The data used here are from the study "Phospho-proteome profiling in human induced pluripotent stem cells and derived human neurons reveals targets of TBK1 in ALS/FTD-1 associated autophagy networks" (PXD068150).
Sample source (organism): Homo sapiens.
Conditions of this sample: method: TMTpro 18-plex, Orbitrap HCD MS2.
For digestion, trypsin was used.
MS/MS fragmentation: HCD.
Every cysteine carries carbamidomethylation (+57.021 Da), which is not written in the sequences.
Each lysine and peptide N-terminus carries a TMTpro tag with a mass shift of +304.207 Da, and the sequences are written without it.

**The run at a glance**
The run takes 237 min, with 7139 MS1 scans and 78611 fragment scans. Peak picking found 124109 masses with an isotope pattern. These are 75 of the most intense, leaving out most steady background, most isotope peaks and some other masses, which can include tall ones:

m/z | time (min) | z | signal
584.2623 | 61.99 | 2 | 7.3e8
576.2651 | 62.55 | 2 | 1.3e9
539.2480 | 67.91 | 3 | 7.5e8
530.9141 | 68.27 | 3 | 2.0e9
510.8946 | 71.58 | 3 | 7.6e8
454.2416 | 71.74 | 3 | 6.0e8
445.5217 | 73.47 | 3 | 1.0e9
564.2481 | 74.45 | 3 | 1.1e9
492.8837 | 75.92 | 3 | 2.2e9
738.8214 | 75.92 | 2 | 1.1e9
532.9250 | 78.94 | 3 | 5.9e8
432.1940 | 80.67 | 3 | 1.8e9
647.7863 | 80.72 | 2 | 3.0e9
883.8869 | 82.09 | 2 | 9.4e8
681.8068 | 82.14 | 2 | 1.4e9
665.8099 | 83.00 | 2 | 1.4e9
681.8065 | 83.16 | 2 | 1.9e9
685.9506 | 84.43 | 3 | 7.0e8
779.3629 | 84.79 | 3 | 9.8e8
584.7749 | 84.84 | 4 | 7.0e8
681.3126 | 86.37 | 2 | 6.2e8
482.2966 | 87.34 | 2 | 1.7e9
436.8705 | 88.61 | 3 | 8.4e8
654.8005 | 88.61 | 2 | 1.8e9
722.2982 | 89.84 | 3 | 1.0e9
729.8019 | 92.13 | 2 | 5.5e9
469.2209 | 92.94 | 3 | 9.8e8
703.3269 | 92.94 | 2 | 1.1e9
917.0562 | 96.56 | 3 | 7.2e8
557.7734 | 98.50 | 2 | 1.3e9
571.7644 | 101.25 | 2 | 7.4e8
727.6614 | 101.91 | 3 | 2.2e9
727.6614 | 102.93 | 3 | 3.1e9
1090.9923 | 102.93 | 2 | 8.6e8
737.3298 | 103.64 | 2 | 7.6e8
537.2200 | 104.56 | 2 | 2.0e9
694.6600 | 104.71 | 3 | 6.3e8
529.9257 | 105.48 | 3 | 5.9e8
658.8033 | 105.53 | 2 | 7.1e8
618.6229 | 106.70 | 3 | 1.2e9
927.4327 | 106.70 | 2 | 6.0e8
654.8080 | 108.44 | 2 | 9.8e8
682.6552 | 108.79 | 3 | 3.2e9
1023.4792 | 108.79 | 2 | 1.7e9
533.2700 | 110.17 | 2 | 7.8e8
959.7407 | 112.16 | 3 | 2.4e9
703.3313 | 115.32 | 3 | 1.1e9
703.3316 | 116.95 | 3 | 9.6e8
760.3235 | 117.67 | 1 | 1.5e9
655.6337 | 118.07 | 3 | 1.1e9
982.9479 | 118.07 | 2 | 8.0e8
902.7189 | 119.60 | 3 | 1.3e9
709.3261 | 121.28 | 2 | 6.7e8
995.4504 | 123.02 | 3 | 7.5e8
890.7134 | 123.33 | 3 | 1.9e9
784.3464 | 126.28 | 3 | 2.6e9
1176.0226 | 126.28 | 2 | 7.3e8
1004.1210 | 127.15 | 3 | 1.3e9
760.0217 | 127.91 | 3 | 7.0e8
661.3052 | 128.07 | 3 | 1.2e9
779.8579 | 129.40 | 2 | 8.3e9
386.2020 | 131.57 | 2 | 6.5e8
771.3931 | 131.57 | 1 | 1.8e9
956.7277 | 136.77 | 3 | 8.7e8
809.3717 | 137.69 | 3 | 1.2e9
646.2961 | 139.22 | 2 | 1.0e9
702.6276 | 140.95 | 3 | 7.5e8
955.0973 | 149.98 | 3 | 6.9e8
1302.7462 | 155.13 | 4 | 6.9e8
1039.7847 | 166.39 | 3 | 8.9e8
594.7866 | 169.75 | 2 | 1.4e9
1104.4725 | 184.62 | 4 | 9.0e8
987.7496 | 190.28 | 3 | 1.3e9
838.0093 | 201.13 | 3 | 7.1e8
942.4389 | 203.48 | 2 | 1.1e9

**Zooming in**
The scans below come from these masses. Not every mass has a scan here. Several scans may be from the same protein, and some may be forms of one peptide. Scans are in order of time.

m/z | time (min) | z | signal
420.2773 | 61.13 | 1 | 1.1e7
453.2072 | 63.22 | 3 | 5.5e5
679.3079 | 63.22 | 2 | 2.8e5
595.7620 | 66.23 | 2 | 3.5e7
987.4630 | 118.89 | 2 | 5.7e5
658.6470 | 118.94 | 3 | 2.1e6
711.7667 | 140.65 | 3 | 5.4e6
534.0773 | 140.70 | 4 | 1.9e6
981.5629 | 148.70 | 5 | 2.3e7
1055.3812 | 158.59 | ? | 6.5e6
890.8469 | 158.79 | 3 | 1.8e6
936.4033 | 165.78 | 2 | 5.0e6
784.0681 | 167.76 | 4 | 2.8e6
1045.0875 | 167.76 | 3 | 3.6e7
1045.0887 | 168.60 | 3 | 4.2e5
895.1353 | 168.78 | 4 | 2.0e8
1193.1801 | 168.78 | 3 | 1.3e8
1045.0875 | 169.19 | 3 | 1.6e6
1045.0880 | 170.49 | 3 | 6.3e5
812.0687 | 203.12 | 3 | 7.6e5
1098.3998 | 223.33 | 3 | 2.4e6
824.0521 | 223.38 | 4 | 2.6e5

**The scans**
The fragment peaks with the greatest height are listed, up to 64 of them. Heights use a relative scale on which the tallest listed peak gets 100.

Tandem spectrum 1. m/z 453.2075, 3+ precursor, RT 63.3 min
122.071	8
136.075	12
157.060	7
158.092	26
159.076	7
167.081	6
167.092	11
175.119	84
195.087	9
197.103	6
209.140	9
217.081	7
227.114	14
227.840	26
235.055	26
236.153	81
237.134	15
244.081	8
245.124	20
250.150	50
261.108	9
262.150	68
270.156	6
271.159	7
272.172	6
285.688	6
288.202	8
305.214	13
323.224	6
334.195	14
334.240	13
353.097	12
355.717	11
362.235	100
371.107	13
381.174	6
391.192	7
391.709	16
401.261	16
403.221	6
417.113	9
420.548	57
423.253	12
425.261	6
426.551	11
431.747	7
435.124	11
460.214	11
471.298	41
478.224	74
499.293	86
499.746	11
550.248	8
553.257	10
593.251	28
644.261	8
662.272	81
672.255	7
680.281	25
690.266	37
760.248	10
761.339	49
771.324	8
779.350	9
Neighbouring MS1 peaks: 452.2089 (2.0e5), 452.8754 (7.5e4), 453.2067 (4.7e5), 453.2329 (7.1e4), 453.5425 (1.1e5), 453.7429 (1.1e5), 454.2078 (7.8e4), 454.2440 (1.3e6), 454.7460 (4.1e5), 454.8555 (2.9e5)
What each peak is: y1-NH3 at 158.092 | y1 at 175.119 | int. HV-CO at 209.140 | int. SE at 217.081 | int. HV at 237.134 | y2-NH3 at 245.124 | b2(2+) at 250.150 | y2 at 262.150 | tag ion at 305.214 | b4-H3PO4(2+) at 334.195 | a1 at 334.240 | b1 at 362.235 | y7-H3PO4(2+) at 381.174 | y3 at 391.192 | b5-H3PO4(2+) at 391.709 | p-H3PO4(3+) at 420.548 | y4-H2O at 460.214 | a2 at 471.298 | y4 at 478.224 | b2 at 499.293 | b7-H3PO4(2+) at 499.746 | y5 at 593.251 | y6-H3PO4 at 662.272 | y6 at 760.248 | y7-H3PO4 at 761.339
Sequence: GHVS[+79.9663]DSESR
Est. probability: 99%
Not ruled out: none
Protein: Junctional cadherin 5-associated protein (JCAD, Q9P266)

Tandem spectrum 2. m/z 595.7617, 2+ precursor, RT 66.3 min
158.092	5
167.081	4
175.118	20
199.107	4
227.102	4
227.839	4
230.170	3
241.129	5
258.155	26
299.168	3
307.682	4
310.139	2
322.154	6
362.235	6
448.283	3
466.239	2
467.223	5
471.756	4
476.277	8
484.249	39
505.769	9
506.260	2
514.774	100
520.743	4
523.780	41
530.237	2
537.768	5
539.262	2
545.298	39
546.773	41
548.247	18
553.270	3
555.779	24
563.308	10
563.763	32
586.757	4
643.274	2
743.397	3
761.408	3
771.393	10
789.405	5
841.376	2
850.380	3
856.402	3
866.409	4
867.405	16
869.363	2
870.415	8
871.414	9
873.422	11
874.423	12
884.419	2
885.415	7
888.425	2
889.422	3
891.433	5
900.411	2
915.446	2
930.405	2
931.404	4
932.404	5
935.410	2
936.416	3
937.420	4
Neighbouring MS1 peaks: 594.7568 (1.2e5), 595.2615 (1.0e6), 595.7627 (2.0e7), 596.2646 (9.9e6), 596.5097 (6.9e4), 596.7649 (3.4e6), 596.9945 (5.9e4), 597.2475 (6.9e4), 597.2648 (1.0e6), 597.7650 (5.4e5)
What each peak is: y1-NH3 at 158.092 | y1 at 175.118 | y2-CH4SO at 258.155 | y2 at 322.154 | b1 at 362.235 | a2 at 448.283 | b2 at 476.277 | y4-CH4SO at 484.249 | y4-H2O at 530.237 | b3-H3PO4 at 545.298 | p-H3PO4(2+) at 546.773 | y4 at 548.247 | p-CH4SO(2+) at 563.763 | p-H2O(2+) at 586.757 | b3 at 643.274 | b5-H3PO4 at 771.393 | a5 at 841.376 | b5 at 869.363
Sequence: GNS[+79.9663]PEM[+15.9949]R
Est. probability: 99%
Not ruled out: none
Protein: Junctional cadherin 5-associated protein (JCAD, Q9P266)

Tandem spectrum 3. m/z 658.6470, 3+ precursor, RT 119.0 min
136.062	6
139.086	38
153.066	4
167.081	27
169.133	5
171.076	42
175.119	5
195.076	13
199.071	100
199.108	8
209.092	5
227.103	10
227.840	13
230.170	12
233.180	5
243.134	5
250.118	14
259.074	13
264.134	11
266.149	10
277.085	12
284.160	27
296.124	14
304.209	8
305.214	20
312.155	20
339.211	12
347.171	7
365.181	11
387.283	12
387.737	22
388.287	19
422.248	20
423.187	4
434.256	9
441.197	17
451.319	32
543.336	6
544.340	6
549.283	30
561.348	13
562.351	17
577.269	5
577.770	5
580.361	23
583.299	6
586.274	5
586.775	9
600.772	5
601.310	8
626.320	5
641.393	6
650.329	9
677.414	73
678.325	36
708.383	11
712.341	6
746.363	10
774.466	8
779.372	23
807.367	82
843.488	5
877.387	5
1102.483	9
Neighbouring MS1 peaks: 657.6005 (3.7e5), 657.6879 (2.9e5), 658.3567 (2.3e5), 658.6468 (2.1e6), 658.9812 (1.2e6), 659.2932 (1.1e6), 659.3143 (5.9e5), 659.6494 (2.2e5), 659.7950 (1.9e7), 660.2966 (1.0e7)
What each peak is: tag ion at 305.214 | y3(2+) at 339.211 | y4(2+) at 387.737 | y5-H3PO4(2+) at 422.248 | b1 at 434.256 | y1 at 451.319 | b2 at 549.283 | y2-H2O at 562.351 | y2 at 580.361 | a3 at 650.329 | y3 at 677.414 | b3 at 678.325 | y4 at 774.466 | a4 at 779.372 | b4 at 807.367 | y5-H3PO4 at 843.488 | b7-H3PO4 at 1102.483
Sequence: EDEEPES[+79.9663]PPEK
Est. probability: 99%
Not ruled out: none
Protein: Nuclear ubiquitous casein and cyclin-dependent kinase substrate 1 (NUCKS1, Q9H1E3)

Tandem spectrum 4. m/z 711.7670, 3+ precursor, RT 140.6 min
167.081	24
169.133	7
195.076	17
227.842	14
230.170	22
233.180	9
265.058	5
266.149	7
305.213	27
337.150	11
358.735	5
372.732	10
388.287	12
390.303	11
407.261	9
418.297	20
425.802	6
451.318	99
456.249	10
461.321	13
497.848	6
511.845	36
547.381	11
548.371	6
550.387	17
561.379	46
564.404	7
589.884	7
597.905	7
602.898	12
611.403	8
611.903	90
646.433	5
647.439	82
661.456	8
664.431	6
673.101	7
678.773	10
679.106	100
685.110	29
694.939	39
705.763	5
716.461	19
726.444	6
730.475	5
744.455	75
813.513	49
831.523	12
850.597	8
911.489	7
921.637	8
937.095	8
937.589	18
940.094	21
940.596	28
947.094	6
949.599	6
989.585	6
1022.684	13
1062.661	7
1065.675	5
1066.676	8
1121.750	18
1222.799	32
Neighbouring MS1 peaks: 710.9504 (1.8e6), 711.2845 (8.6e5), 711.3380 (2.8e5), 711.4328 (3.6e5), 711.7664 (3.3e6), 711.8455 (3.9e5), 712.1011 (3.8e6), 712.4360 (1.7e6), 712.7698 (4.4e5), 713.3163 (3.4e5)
What each peak is: int. PS[+79.9663] at 265.058 | tag ion at 305.213 | y4-H3PO4(2+) at 358.735 | a1 at 390.303 | y5-H3PO4(2+) at 407.261 | b1 at 418.297 | b2(2+) at 425.802 | y1 at 451.318 | y5(2+) at 456.249 | b3(2+) at 461.321 | b4(2+) at 511.845 | y2 at 550.387 | b5(2+) at 561.379 | b6-H2O(2+) at 602.898 | b6(2+) at 611.903 | y3 at 647.439 | p-H3PO4(3+) at 679.106 | b8-H3PO4(2+) at 694.939 | p-H2O(3+) at 705.763 | y4-H3PO4 at 716.461 | y5-H3PO4 at 813.513 | b2 at 850.597 | y5 at 911.489 | b3 at 921.637 | b4 at 1022.684 | b5 at 1121.750 | b6 at 1222.799
Sequence: LKATVTPS[+79.9663]PVK
Est. probability: 99%
Not ruled out: none
Protein: Nuclear ubiquitous casein and cyclin-dependent kinase substrate 1 (NUCKS1, Q9H1E3)

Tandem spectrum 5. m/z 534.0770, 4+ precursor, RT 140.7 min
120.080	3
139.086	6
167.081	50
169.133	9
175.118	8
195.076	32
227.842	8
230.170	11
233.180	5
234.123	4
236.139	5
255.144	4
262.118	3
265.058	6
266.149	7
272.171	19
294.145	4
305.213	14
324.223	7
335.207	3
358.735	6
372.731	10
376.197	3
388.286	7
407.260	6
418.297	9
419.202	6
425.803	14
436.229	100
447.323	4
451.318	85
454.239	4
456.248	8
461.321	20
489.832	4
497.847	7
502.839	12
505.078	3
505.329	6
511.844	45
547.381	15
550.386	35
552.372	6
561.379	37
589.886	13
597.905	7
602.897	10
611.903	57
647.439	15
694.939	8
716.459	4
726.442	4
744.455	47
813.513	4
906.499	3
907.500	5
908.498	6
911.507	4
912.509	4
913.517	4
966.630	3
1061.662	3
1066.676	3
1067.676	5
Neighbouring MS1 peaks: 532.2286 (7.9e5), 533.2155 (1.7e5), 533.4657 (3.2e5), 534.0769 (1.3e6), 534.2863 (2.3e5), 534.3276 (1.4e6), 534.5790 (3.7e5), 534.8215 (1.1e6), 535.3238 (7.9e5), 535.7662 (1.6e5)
The same neutral mass as scan 4, at another charge and at about the same time. Shared peaks include that scan's b3(2+), b4(2+), b5(2+), b6(2+), y1, y2, y3 and y5(2+).
What each peak is: int. PS[+79.9663] at 265.058 | tag ion at 305.213 | y3(2+) at 324.223 | y4-H3PO4(2+) at 358.735 | y5-H3PO4(2+) at 407.260 | b1 at 418.297 | b2(2+) at 425.803 | y1 at 451.318 | y5(2+) at 456.248 | b3(2+) at 461.321 | b4-H2O(2+) at 502.839 | b4(2+) at 511.844 | y2 at 550.386 | b5-H2O(2+) at 552.372 | b5(2+) at 561.379 | b6-H2O(2+) at 602.897 | b6(2+) at 611.903 | y3 at 647.439 | b8-H3PO4(2+) at 694.939 | y4-H3PO4 at 716.459 | y5-H3PO4 at 813.513
Sequence: LKATVTPS[+79.9663]PVK
Est. probability: 99%
Not ruled out: none
Protein: Nuclear ubiquitous casein and cyclin-dependent kinase substrate 1 (NUCKS1, Q9H1E3)

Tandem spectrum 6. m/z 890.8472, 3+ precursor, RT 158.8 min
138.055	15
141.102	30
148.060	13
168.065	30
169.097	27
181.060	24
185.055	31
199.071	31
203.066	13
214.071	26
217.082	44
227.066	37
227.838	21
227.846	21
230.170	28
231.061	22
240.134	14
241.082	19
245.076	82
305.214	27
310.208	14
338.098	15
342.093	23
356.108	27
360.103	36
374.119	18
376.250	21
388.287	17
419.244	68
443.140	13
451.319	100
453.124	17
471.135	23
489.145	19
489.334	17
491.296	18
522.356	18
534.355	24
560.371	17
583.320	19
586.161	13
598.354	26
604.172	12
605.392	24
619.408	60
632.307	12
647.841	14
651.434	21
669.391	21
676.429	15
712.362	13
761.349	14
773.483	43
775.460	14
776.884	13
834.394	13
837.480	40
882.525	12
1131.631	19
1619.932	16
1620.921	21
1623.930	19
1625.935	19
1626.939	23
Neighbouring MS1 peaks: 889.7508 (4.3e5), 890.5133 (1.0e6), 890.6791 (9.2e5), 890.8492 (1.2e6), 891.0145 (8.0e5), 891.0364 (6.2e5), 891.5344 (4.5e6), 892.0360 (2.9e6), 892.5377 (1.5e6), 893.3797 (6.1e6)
What each peak is: tag ion at 305.214 | y3(2+) at 310.208 | y1 at 451.319 | y2 at 522.356 | y3 at 619.408 | y4 at 676.429 | b8 at 1619.932
Sequence: KPVWEEELRMSGPAK via the M+1 peak
Est. probability: 85%
Not ruled out: none
Protein: Junctional cadherin 5-associated protein (JCAD, Q9P266)

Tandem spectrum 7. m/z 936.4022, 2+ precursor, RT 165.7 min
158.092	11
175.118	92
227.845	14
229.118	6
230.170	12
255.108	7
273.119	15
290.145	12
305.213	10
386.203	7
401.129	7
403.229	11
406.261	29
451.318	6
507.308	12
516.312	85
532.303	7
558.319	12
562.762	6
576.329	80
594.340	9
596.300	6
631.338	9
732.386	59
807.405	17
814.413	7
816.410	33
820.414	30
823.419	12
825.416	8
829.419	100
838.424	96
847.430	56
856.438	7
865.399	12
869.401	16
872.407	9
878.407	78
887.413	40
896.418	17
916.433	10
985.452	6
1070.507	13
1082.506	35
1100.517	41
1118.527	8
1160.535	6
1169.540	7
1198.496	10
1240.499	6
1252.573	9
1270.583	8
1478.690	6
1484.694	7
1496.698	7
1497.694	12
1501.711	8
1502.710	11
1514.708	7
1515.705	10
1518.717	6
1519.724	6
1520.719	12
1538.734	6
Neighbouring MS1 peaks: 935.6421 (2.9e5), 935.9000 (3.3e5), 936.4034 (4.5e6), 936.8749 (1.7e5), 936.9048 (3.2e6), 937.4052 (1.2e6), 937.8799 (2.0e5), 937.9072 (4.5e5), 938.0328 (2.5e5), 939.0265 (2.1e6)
What each peak is: y1-NH3 at 158.092 | y1 at 175.118 | int. DL at 229.118 | y2-NH3 at 273.119 | y2 at 290.145 | tag ion at 305.213 | y3-NH3 at 386.203 | y3 at 403.229 | b1 at 406.261 | b2 at 507.308 | y4 at 516.312 | b3-H3PO4 at 576.329 | y5 at 631.338 | y6 at 732.386 | p-H3PO4(2+) at 887.413 | y8-H3PO4 at 916.433 | y10-H3PO4 at 1100.517 | y10 at 1198.496
Sequence: TTS[+79.9663]PSS[+79.9663]DTDLLDR
Est. probability: 80%
Not ruled out: TTS[+79.9663]PS[+79.9663]SDTDLLDR (confidence 20%)
The doubt is over which residue is modified.
Protein: PHD finger protein 12 (PHF12, Q96QT6)

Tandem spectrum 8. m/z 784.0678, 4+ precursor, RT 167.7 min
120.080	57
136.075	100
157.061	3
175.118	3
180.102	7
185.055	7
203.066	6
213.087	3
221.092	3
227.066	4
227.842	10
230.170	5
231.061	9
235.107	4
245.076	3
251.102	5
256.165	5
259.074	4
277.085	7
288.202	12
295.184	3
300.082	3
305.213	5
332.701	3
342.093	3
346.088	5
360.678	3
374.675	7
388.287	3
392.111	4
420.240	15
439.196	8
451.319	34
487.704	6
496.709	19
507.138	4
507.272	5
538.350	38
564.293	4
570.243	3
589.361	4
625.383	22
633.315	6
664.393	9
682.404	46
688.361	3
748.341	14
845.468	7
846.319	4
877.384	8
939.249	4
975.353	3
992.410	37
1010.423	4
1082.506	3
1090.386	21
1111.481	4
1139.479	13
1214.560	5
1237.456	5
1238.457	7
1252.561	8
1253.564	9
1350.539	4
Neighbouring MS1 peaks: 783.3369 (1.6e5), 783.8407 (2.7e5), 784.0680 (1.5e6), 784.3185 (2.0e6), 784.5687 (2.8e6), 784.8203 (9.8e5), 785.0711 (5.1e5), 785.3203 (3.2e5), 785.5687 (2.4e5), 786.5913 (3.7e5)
What each peak is: immonium F at 120.080 | immonium Y at 136.075 | int. DS-H2O at 185.055 | int. DS at 203.066 | int. YG at 221.092 | int. DE-H2O at 227.066 | int. DD at 231.061 | int. DE at 245.076 | int. M[+15.9949]E-H2O at 259.074 | int. M[+15.9949]E at 277.085 | tag ion at 305.213 | y4-H2O(2+) at 332.701 | int. DDD at 346.088 | int. M[+15.9949]ED at 392.111 | b1 at 420.240 | y1 at 451.319 | int. M[+15.9949]EDD at 507.138 | b2 at 507.272 | y2 at 538.350 | b3 at 564.293 | y3 at 625.383 | b4-H3PO4 at 633.315 | y4-H2O at 664.393 | y4 at 682.404 | b5-H3PO4 at 748.341 | y5 at 845.468 | b5 at 846.319 | b6-H3PO4 at 877.384 | b6 at 975.353 | b7-H3PO4 at 992.410 | b7 at 1090.386 | b8-H3PO4 at 1139.479 | b8 at 1237.456 | b8 iso1 at 1238.457 | b9-H3PO4 at 1252.561 | b9-H3PO4 iso1 at 1253.564 | b9 at 1350.539
Sequence: DSGS[+79.9663]DEDFLM[+15.9949]EDDDDSDYGSSK
Est. probability: 99%
Not ruled out: none
Protein: Nuclear ubiquitous casein and cyclin-dependent kinase substrate 1 (NUCKS1, Q9H1E3)

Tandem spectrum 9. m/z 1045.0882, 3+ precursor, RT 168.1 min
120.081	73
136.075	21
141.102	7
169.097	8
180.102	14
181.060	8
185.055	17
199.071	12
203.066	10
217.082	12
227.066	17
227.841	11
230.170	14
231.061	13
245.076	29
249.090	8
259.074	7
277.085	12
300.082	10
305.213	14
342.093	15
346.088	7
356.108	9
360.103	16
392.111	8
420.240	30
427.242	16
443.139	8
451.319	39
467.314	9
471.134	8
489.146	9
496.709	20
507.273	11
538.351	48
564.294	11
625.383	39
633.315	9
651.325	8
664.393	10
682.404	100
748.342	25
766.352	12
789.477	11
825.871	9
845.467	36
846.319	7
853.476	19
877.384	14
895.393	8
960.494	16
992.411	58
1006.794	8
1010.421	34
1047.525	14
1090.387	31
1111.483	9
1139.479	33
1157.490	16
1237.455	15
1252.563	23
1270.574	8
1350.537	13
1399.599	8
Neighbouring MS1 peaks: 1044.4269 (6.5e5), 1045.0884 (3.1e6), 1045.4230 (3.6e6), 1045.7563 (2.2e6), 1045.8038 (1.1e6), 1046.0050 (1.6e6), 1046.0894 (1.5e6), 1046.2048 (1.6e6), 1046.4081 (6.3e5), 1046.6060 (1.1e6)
Same neutral mass as scan 8, at another charge and at about the same time. Recurring here: scan 8's b7, b8, b9, y1, y2, y3, y4 and y5.
What each peak is: immonium F at 120.081 | immonium Y at 136.075 | int. DS-H2O at 185.055 | int. DS at 203.066 | int. DE-CO at 217.082 | int. DE-H2O at 227.066 | int. DD at 231.061 | int. DE at 245.076 | int. M[+15.9949]E-CO at 249.090 | int. M[+15.9949]E-H2O at 259.074 | int. M[+15.9949]E at 277.085 | tag ion at 305.213 | int. DED-H2O at 342.093 | int. DDD at 346.088 | int. DED at 360.103 | int. M[+15.9949]ED at 392.111 | b1 at 420.240 | y1 at 451.319 | b2 at 507.273 | y2 at 538.351 | b3 at 564.294 | y3 at 625.383 | b4-H3PO4 at 633.315 | y4-H2O at 664.393 | y4 at 682.404 | b5-H3PO4 at 748.342 | y5 at 845.467 | b5 at 846.319 | b6-H3PO4 at 877.384 | y6 at 960.494 | b7-H3PO4 at 992.411 | y7 at 1047.525 | b7 at 1090.387 | b8-H3PO4 at 1139.479 | b8 at 1237.455 | b9-H3PO4 at 1252.563 | b9 at 1350.537 | b10-H3PO4 at 1399.599
Sequence: DSGS[+79.9663]DEDFLM[+15.9949]EDDDDSDYGSSK
Est. probability: 99%
Not ruled out: none
Protein: Nuclear ubiquitous casein and cyclin-dependent kinase substrate 1 (NUCKS1, Q9H1E3)

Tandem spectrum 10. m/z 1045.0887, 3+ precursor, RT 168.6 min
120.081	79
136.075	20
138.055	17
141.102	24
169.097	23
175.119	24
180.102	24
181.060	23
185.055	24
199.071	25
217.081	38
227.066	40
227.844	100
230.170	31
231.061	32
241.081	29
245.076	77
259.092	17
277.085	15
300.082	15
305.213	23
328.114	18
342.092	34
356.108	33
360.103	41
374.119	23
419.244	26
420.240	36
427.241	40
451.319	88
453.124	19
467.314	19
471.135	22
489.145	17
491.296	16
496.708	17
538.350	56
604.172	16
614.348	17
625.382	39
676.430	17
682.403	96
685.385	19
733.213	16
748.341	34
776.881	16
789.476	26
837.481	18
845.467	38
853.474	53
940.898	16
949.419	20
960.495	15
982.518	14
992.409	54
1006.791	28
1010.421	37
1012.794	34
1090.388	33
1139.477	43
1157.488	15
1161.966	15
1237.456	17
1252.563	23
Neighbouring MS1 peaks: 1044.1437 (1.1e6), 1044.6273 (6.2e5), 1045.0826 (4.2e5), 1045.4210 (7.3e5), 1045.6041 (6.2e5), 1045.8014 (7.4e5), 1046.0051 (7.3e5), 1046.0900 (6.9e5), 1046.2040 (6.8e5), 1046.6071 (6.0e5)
The same precursor as scan 9. Shared peaks include scan 9's b7, b8, y1, y2, y3, y4, y5 and y6.
What each peak is: immonium F at 120.081 | immonium Y at 136.075 | tag ion at 305.213 | int. DED-H2O at 342.092 | int. DED at 360.103 | b1 at 420.240 | y1 at 451.319 | y2 at 538.350 | y3 at 625.382 | y4 at 682.403 | b5-H3PO4 at 748.341 | y5 at 845.467 | y6 at 960.495 | b7-H3PO4 at 992.409 | b7 at 1090.388 | b8-H3PO4 at 1139.477 | b8 at 1237.456 | b9-H3PO4 at 1252.563
Sequence: DSGS[+79.9663]DEDFLM[+15.9949]EDDDDSDYGSSK
Est. probability: 80%
Not ruled out: DS[+79.9663]GSDEDFLM[+15.9949]EDDDDSDYGSSK (confidence 20%)
The doubt is over which residue is modified.
Protein: Nuclear ubiquitous casein and cyclin-dependent kinase substrate 1 (NUCKS1, Q9H1E3)

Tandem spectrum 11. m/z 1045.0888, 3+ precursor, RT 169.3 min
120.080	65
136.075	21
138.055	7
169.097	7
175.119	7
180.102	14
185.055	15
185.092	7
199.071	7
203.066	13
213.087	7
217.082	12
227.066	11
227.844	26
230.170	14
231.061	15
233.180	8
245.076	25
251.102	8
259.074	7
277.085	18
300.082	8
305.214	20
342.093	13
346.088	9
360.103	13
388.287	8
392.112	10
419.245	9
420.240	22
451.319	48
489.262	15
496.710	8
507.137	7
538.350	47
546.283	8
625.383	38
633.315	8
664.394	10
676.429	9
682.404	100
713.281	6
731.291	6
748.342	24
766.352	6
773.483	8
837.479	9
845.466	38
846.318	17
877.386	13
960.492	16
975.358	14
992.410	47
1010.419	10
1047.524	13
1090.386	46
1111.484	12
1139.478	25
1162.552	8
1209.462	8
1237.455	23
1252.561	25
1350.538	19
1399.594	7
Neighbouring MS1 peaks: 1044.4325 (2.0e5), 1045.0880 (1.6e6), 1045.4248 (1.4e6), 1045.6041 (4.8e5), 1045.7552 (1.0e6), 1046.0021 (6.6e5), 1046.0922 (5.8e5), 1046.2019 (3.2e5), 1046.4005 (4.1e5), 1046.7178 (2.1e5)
The same precursor as scan 9. A modification may sit on another residue here, which would move the fragments between the two sites. Shared peaks include scan 9's b9, y1, y2, y3, y4, y5, y6 and y7.
What each peak is: immonium F at 120.080 | immonium Y at 136.075 | int. SD-H2O at 185.055 | int. SD at 203.066 | int. DE-CO at 217.082 | int. DE-H2O at 227.066 | int. DD at 231.061 | int. DE at 245.076 | int. M[+15.9949]E-H2O at 259.074 | int. M[+15.9949]E at 277.085 | tag ion at 305.214 | int. DED-H2O at 342.093 | int. DDD at 346.088 | int. DED at 360.103 | int. M[+15.9949]ED at 392.112 | b1 at 420.240 | y1 at 451.319 | b2-H3PO4 at 489.262 | int. M[+15.9949]EDD at 507.137 | y2 at 538.350 | b3-H3PO4 at 546.283 | y3 at 625.383 | b4-H3PO4 at 633.315 | y4-H2O at 664.394 | y4 at 682.404 | b4-H2O at 713.281 | b4 at 731.291 | b5-H3PO4 at 748.342 | y5 at 845.466 | b5 at 846.318 | b6-H3PO4 at 877.386 | y6 at 960.492 | b6 at 975.358 | b7-H3PO4 at 992.410 | y7 at 1047.524 | b7 at 1090.386 | b8-H3PO4 at 1139.478 | y8 at 1162.552 | a8 at 1209.462 | b8 at 1237.455 | b9-H3PO4 at 1252.561 | b9 at 1350.538 | b10-H3PO4 at 1399.594
Sequence: DS[+79.9663]GSDEDFLM[+15.9949]EDDDDSDYGSSK
Est. probability: 98%
Not ruled out: none
Protein: Nuclear ubiquitous casein and cyclin-dependent kinase substrate 1 (NUCKS1, Q9H1E3)

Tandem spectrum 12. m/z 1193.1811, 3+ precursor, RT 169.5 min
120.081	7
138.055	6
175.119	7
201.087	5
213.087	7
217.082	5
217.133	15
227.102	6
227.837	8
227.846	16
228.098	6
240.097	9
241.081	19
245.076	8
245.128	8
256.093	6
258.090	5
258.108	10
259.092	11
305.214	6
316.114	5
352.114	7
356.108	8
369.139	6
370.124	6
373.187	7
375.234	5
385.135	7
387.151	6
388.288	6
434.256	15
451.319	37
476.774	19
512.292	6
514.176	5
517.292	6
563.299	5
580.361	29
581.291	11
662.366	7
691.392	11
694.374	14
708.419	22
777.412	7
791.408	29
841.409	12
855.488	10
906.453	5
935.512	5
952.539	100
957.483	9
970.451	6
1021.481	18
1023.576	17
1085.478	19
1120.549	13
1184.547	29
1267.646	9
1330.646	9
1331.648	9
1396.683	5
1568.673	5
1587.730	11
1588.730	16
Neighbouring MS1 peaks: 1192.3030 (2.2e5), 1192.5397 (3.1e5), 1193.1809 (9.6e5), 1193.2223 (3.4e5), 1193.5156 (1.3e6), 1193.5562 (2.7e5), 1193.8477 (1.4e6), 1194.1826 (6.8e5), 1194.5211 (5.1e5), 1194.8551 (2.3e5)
What each peak is: immonium F at 120.081 | int. EA at 201.087 | int. ED-CO at 217.082 | int. PF-CO at 217.133 | int. EQ-H2O at 240.097 | int. EE-H2O at 241.081 | int. ED at 245.076 | int. PF at 245.128 | int. EQ at 258.108 | int. EE at 259.092 | tag ion at 305.214 | int. DEA at 316.114 | int. EEQ-H2O at 369.139 | int. PFQ at 373.187 | int. EEQ at 387.151 | b1 at 434.256 | y1 at 451.319 | y5(2+) at 476.774 | y6(2+) at 512.292 | b2-CH4SO at 517.292 | y2 at 580.361 | b2 at 581.291 | y3-NH3 at 691.392 | b3 at 694.374 | y3 at 708.419 | b4-CH4SO at 777.412 | b4 at 841.409 | y4 at 855.488 | b5-CH4SO at 906.453 | y5-NH3 at 935.512 | y5 at 952.539 | b5 at 970.451 | b6-CH4SO at 1021.481 | y6 at 1023.576 | b6 at 1085.478 | b7-CH4SO at 1120.549 | b7 at 1184.547 | y8 at 1267.646 | y9 at 1396.683 | b11-H3PO4 at 1568.673
Sequence: EM[+15.9949]LM[+15.9949]EDVGS[+79.9663]EEEQEEEDEAPFQEK
Est. probability: 99%
Not ruled out: none
Protein: Nuclear ubiquitous casein and cyclin-dependent kinase substrate 1 (NUCKS1, Q9H1E3)

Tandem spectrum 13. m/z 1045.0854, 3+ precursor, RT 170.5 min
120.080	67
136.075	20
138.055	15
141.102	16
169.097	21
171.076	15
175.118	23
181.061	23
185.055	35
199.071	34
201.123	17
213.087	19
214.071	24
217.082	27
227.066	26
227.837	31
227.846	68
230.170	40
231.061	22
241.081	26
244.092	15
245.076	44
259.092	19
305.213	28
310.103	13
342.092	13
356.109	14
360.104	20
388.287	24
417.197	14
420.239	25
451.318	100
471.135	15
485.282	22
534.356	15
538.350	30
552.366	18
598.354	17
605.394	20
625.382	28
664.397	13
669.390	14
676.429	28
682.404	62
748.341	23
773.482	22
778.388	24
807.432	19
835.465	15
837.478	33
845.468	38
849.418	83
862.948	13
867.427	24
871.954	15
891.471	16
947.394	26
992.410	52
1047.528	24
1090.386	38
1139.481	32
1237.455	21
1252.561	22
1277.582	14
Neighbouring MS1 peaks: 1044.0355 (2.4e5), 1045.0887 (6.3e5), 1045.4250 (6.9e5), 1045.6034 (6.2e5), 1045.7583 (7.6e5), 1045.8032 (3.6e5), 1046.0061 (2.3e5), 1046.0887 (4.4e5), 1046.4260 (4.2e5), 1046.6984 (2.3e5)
Same neutral mass as scan 8, in a different charge state, but 3 min later. The peaks in common include that scan's b1, b7, b8, y1, y2, y3, y4 and y5.
What each peak is: immonium F at 120.080 | immonium Y at 136.075 | tag ion at 305.213 | int. DED-H2O at 342.092 | int. DED at 360.104 | b1 at 420.239 | y1 at 451.318 | y2 at 538.350 | y3 at 625.382 | y4-H2O at 664.397 | y4 at 682.404 | b5-H3PO4 at 748.341 | y5 at 845.468 | b7-H3PO4 at 992.410 | y7 at 1047.528 | b7 at 1090.386 | b8-H3PO4 at 1139.481 | b8 at 1237.455 | b9-H3PO4 at 1252.561 | y9 at 1277.582
Sequence: DSGS[+79.9663]DEDFLM[+15.9949]EDDDDSDYGSSK
Est. probability: 70%
Not ruled out: DS[+79.9663]GSDEDFLM[+15.9949]EDDDDSDYGSSK (confidence 25%)
The doubt is over which residue is modified.
Protein: Nuclear ubiquitous casein and cyclin-dependent kinase substrate 1 (NUCKS1, Q9H1E3)

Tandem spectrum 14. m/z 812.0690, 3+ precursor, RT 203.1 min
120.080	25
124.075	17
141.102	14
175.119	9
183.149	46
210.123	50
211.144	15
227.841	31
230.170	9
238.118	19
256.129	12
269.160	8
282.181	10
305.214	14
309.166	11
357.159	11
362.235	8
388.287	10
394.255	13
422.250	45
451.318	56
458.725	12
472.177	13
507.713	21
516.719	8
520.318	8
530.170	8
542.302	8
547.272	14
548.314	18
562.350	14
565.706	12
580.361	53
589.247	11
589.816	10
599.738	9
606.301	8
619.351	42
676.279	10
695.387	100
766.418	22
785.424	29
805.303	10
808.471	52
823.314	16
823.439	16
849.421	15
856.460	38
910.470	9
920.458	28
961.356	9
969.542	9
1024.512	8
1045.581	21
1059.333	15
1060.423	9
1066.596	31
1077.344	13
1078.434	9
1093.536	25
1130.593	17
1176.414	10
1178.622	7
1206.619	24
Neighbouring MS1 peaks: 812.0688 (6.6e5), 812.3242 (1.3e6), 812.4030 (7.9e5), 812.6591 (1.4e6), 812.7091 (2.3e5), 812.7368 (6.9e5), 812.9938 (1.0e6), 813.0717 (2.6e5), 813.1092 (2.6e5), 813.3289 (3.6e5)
What each peak is: immonium F at 120.080 | y1 at 175.119 | int. PIA at 282.181 | tag ion at 305.214 | b1 at 362.235 | a2 at 520.318 | y6-CH4SO at 542.302 | b2 at 548.314 | y6 at 606.301 | b3 at 619.351 | b4 at 766.418 | y9-CH4SO at 785.424 | b5 at 823.439 | y9 at 849.421 | y10-CH4SO at 856.460 | b6 at 910.470 | y10 at 920.458 | y11-CH4SO at 969.542 | b7 at 1024.512 | y12-CH4SO at 1066.596 | b8-H3PO4 at 1093.536 | y12 at 1130.593 | b9-H3PO4 at 1206.619
Sequence: GWAFGSNS[+79.9663]LPIAGSVGM[+15.9949]GVAR
Est. probability: 98%
Not ruled out: none
Protein: Protein Smaug homolog 2 (SAMD4B, Q5PRF9)

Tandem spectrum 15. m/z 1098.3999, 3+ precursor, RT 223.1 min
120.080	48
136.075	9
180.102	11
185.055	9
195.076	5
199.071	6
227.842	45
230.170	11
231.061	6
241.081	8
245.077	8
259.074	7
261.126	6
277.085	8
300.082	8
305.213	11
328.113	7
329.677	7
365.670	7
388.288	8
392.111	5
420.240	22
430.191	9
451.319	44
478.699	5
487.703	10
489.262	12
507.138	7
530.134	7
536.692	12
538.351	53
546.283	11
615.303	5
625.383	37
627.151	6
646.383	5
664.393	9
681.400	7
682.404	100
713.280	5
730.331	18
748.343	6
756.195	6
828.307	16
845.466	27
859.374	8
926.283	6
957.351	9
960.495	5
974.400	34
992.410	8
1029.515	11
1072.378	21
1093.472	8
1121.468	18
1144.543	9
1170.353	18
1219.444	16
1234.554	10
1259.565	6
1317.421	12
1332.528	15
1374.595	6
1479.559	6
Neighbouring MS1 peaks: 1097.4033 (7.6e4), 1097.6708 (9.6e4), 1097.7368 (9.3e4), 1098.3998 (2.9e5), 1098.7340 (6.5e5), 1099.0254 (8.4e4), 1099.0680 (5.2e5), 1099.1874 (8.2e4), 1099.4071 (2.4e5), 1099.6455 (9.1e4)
Compared with scan 11, the neutral mass is about 159.93 Da heavier. The peaks in common include that scan's b1, y1, y2, y3, y4, y5 and y6.
What each peak is: immonium F at 120.080 | immonium Y at 136.075 | int. DD at 231.061 | int. DE at 245.077 | int. M[+15.9949]E-H2O at 259.074 | int. LM[+15.9949] at 261.126 | int. M[+15.9949]E at 277.085 | tag ion at 305.213 | int. M[+15.9949]ED at 392.111 | b1 at 420.240 | y1 at 451.319 | b2-H3PO4 at 489.262 | int. M[+15.9949]EDD at 507.138 | y2 at 538.351 | b3-H3PO4 at 546.283 | y3 at 625.383 | y4-H2O at 664.393 | y4 at 682.404 | b4-H3PO4 at 713.280 | b5-H3PO4 at 828.307 | y5 at 845.466 | b5 at 926.283 | b6-H3PO4 at 957.351 | y6 at 960.495 | y7-H3PO4 at 1029.515 | b7-H3PO4 at 1072.378 | y8-H3PO4 at 1144.543 | b7 at 1170.353 | b8-H3PO4 at 1219.444 | y9-H3PO4 at 1259.565 | b8 at 1317.421 | b9-H3PO4 at 1332.528 | y10-H3PO4 at 1374.595 | b10-H3PO4 at 1479.559
Sequence: DS[+79.9663]GS[+79.9663]DEDFLM[+15.9949]EDDDDS[+79.9663]DYGSSK
Est. probability: 98%
Not ruled out: none
Protein: Nuclear ubiquitous casein and cyclin-dependent kinase substrate 1 (NUCKS1, Q9H1E3)

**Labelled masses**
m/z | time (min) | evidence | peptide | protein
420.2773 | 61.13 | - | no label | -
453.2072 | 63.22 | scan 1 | GHVS[+79.9663]DSESR | JCAD
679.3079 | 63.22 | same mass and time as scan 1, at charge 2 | GHVS[+79.9663]DSESR | JCAD
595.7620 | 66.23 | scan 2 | GNS[+79.9663]PEM[+15.9949]R | JCAD
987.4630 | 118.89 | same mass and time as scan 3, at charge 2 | EDEEPES[+79.9663]PPEK | NUCKS1
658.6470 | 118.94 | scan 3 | EDEEPES[+79.9663]PPEK | NUCKS1
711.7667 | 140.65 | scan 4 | LKATVTPS[+79.9663]PVK | NUCKS1
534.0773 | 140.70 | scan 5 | LKATVTPS[+79.9663]PVK | NUCKS1
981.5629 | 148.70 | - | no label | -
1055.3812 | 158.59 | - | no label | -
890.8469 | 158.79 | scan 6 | KPVWEEELRMSGPAK via the M+1 peak | JCAD
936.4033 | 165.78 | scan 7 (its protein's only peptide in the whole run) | TTS[+79.9663]PSS[+79.9663]DTDLLDR (site uncertain) | PHF12 (rests on one peptide)
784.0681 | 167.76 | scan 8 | DSGS[+79.9663]DEDFLM[+15.9949]EDDDDSDYGSSK | NUCKS1
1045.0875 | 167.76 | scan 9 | DSGS[+79.9663]DEDFLM[+15.9949]EDDDDSDYGSSK | NUCKS1
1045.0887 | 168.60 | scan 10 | DSGS[+79.9663]DEDFLM[+15.9949]EDDDDSDYGSSK (site uncertain) | NUCKS1
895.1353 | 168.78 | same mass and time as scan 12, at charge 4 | EM[+15.9949]LM[+15.9949]EDVGS[+79.9663]EEEQEEEDEAPFQEK | NUCKS1
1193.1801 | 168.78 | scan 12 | EM[+15.9949]LM[+15.9949]EDVGS[+79.9663]EEEQEEEDEAPFQEK | NUCKS1
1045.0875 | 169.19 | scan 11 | DS[+79.9663]GSDEDFLM[+15.9949]EDDDDSDYGSSK | NUCKS1
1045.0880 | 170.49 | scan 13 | DSGS[+79.9663]DEDFLM[+15.9949]EDDDDSDYGSSK (site uncertain) | NUCKS1
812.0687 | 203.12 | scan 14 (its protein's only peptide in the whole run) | GWAFGSNS[+79.9663]LPIAGSVGM[+15.9949]GVAR | SAMD4B (rests on one peptide)
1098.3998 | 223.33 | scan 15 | DS[+79.9663]GS[+79.9663]DEDFLM[+15.9949]EDDDDS[+79.9663]DYGSSK | NUCKS1
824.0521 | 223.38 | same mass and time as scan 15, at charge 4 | DS[+79.9663]GS[+79.9663]DEDFLM[+15.9949]EDDDDS[+79.9663]DYGSSK | NUCKS1

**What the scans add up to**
- Scans 1, 2 and 6: 3 peptides of Junctional cadherin 5-associated protein (JCAD, Q9P266). These scans cover residues 64-72, 166-180 and 883-889 of its 1359 residues.
- Scans 3, 4, 5, 8, 9, 10, 11, 12, 13 and 15: 4 peptides of Nuclear ubiquitous casein and cyclin-dependent kinase substrate 1 (NUCKS1, Q9H1E3). These scans cover residues 105-150, 174-184 and 208-218 of its 243 residues.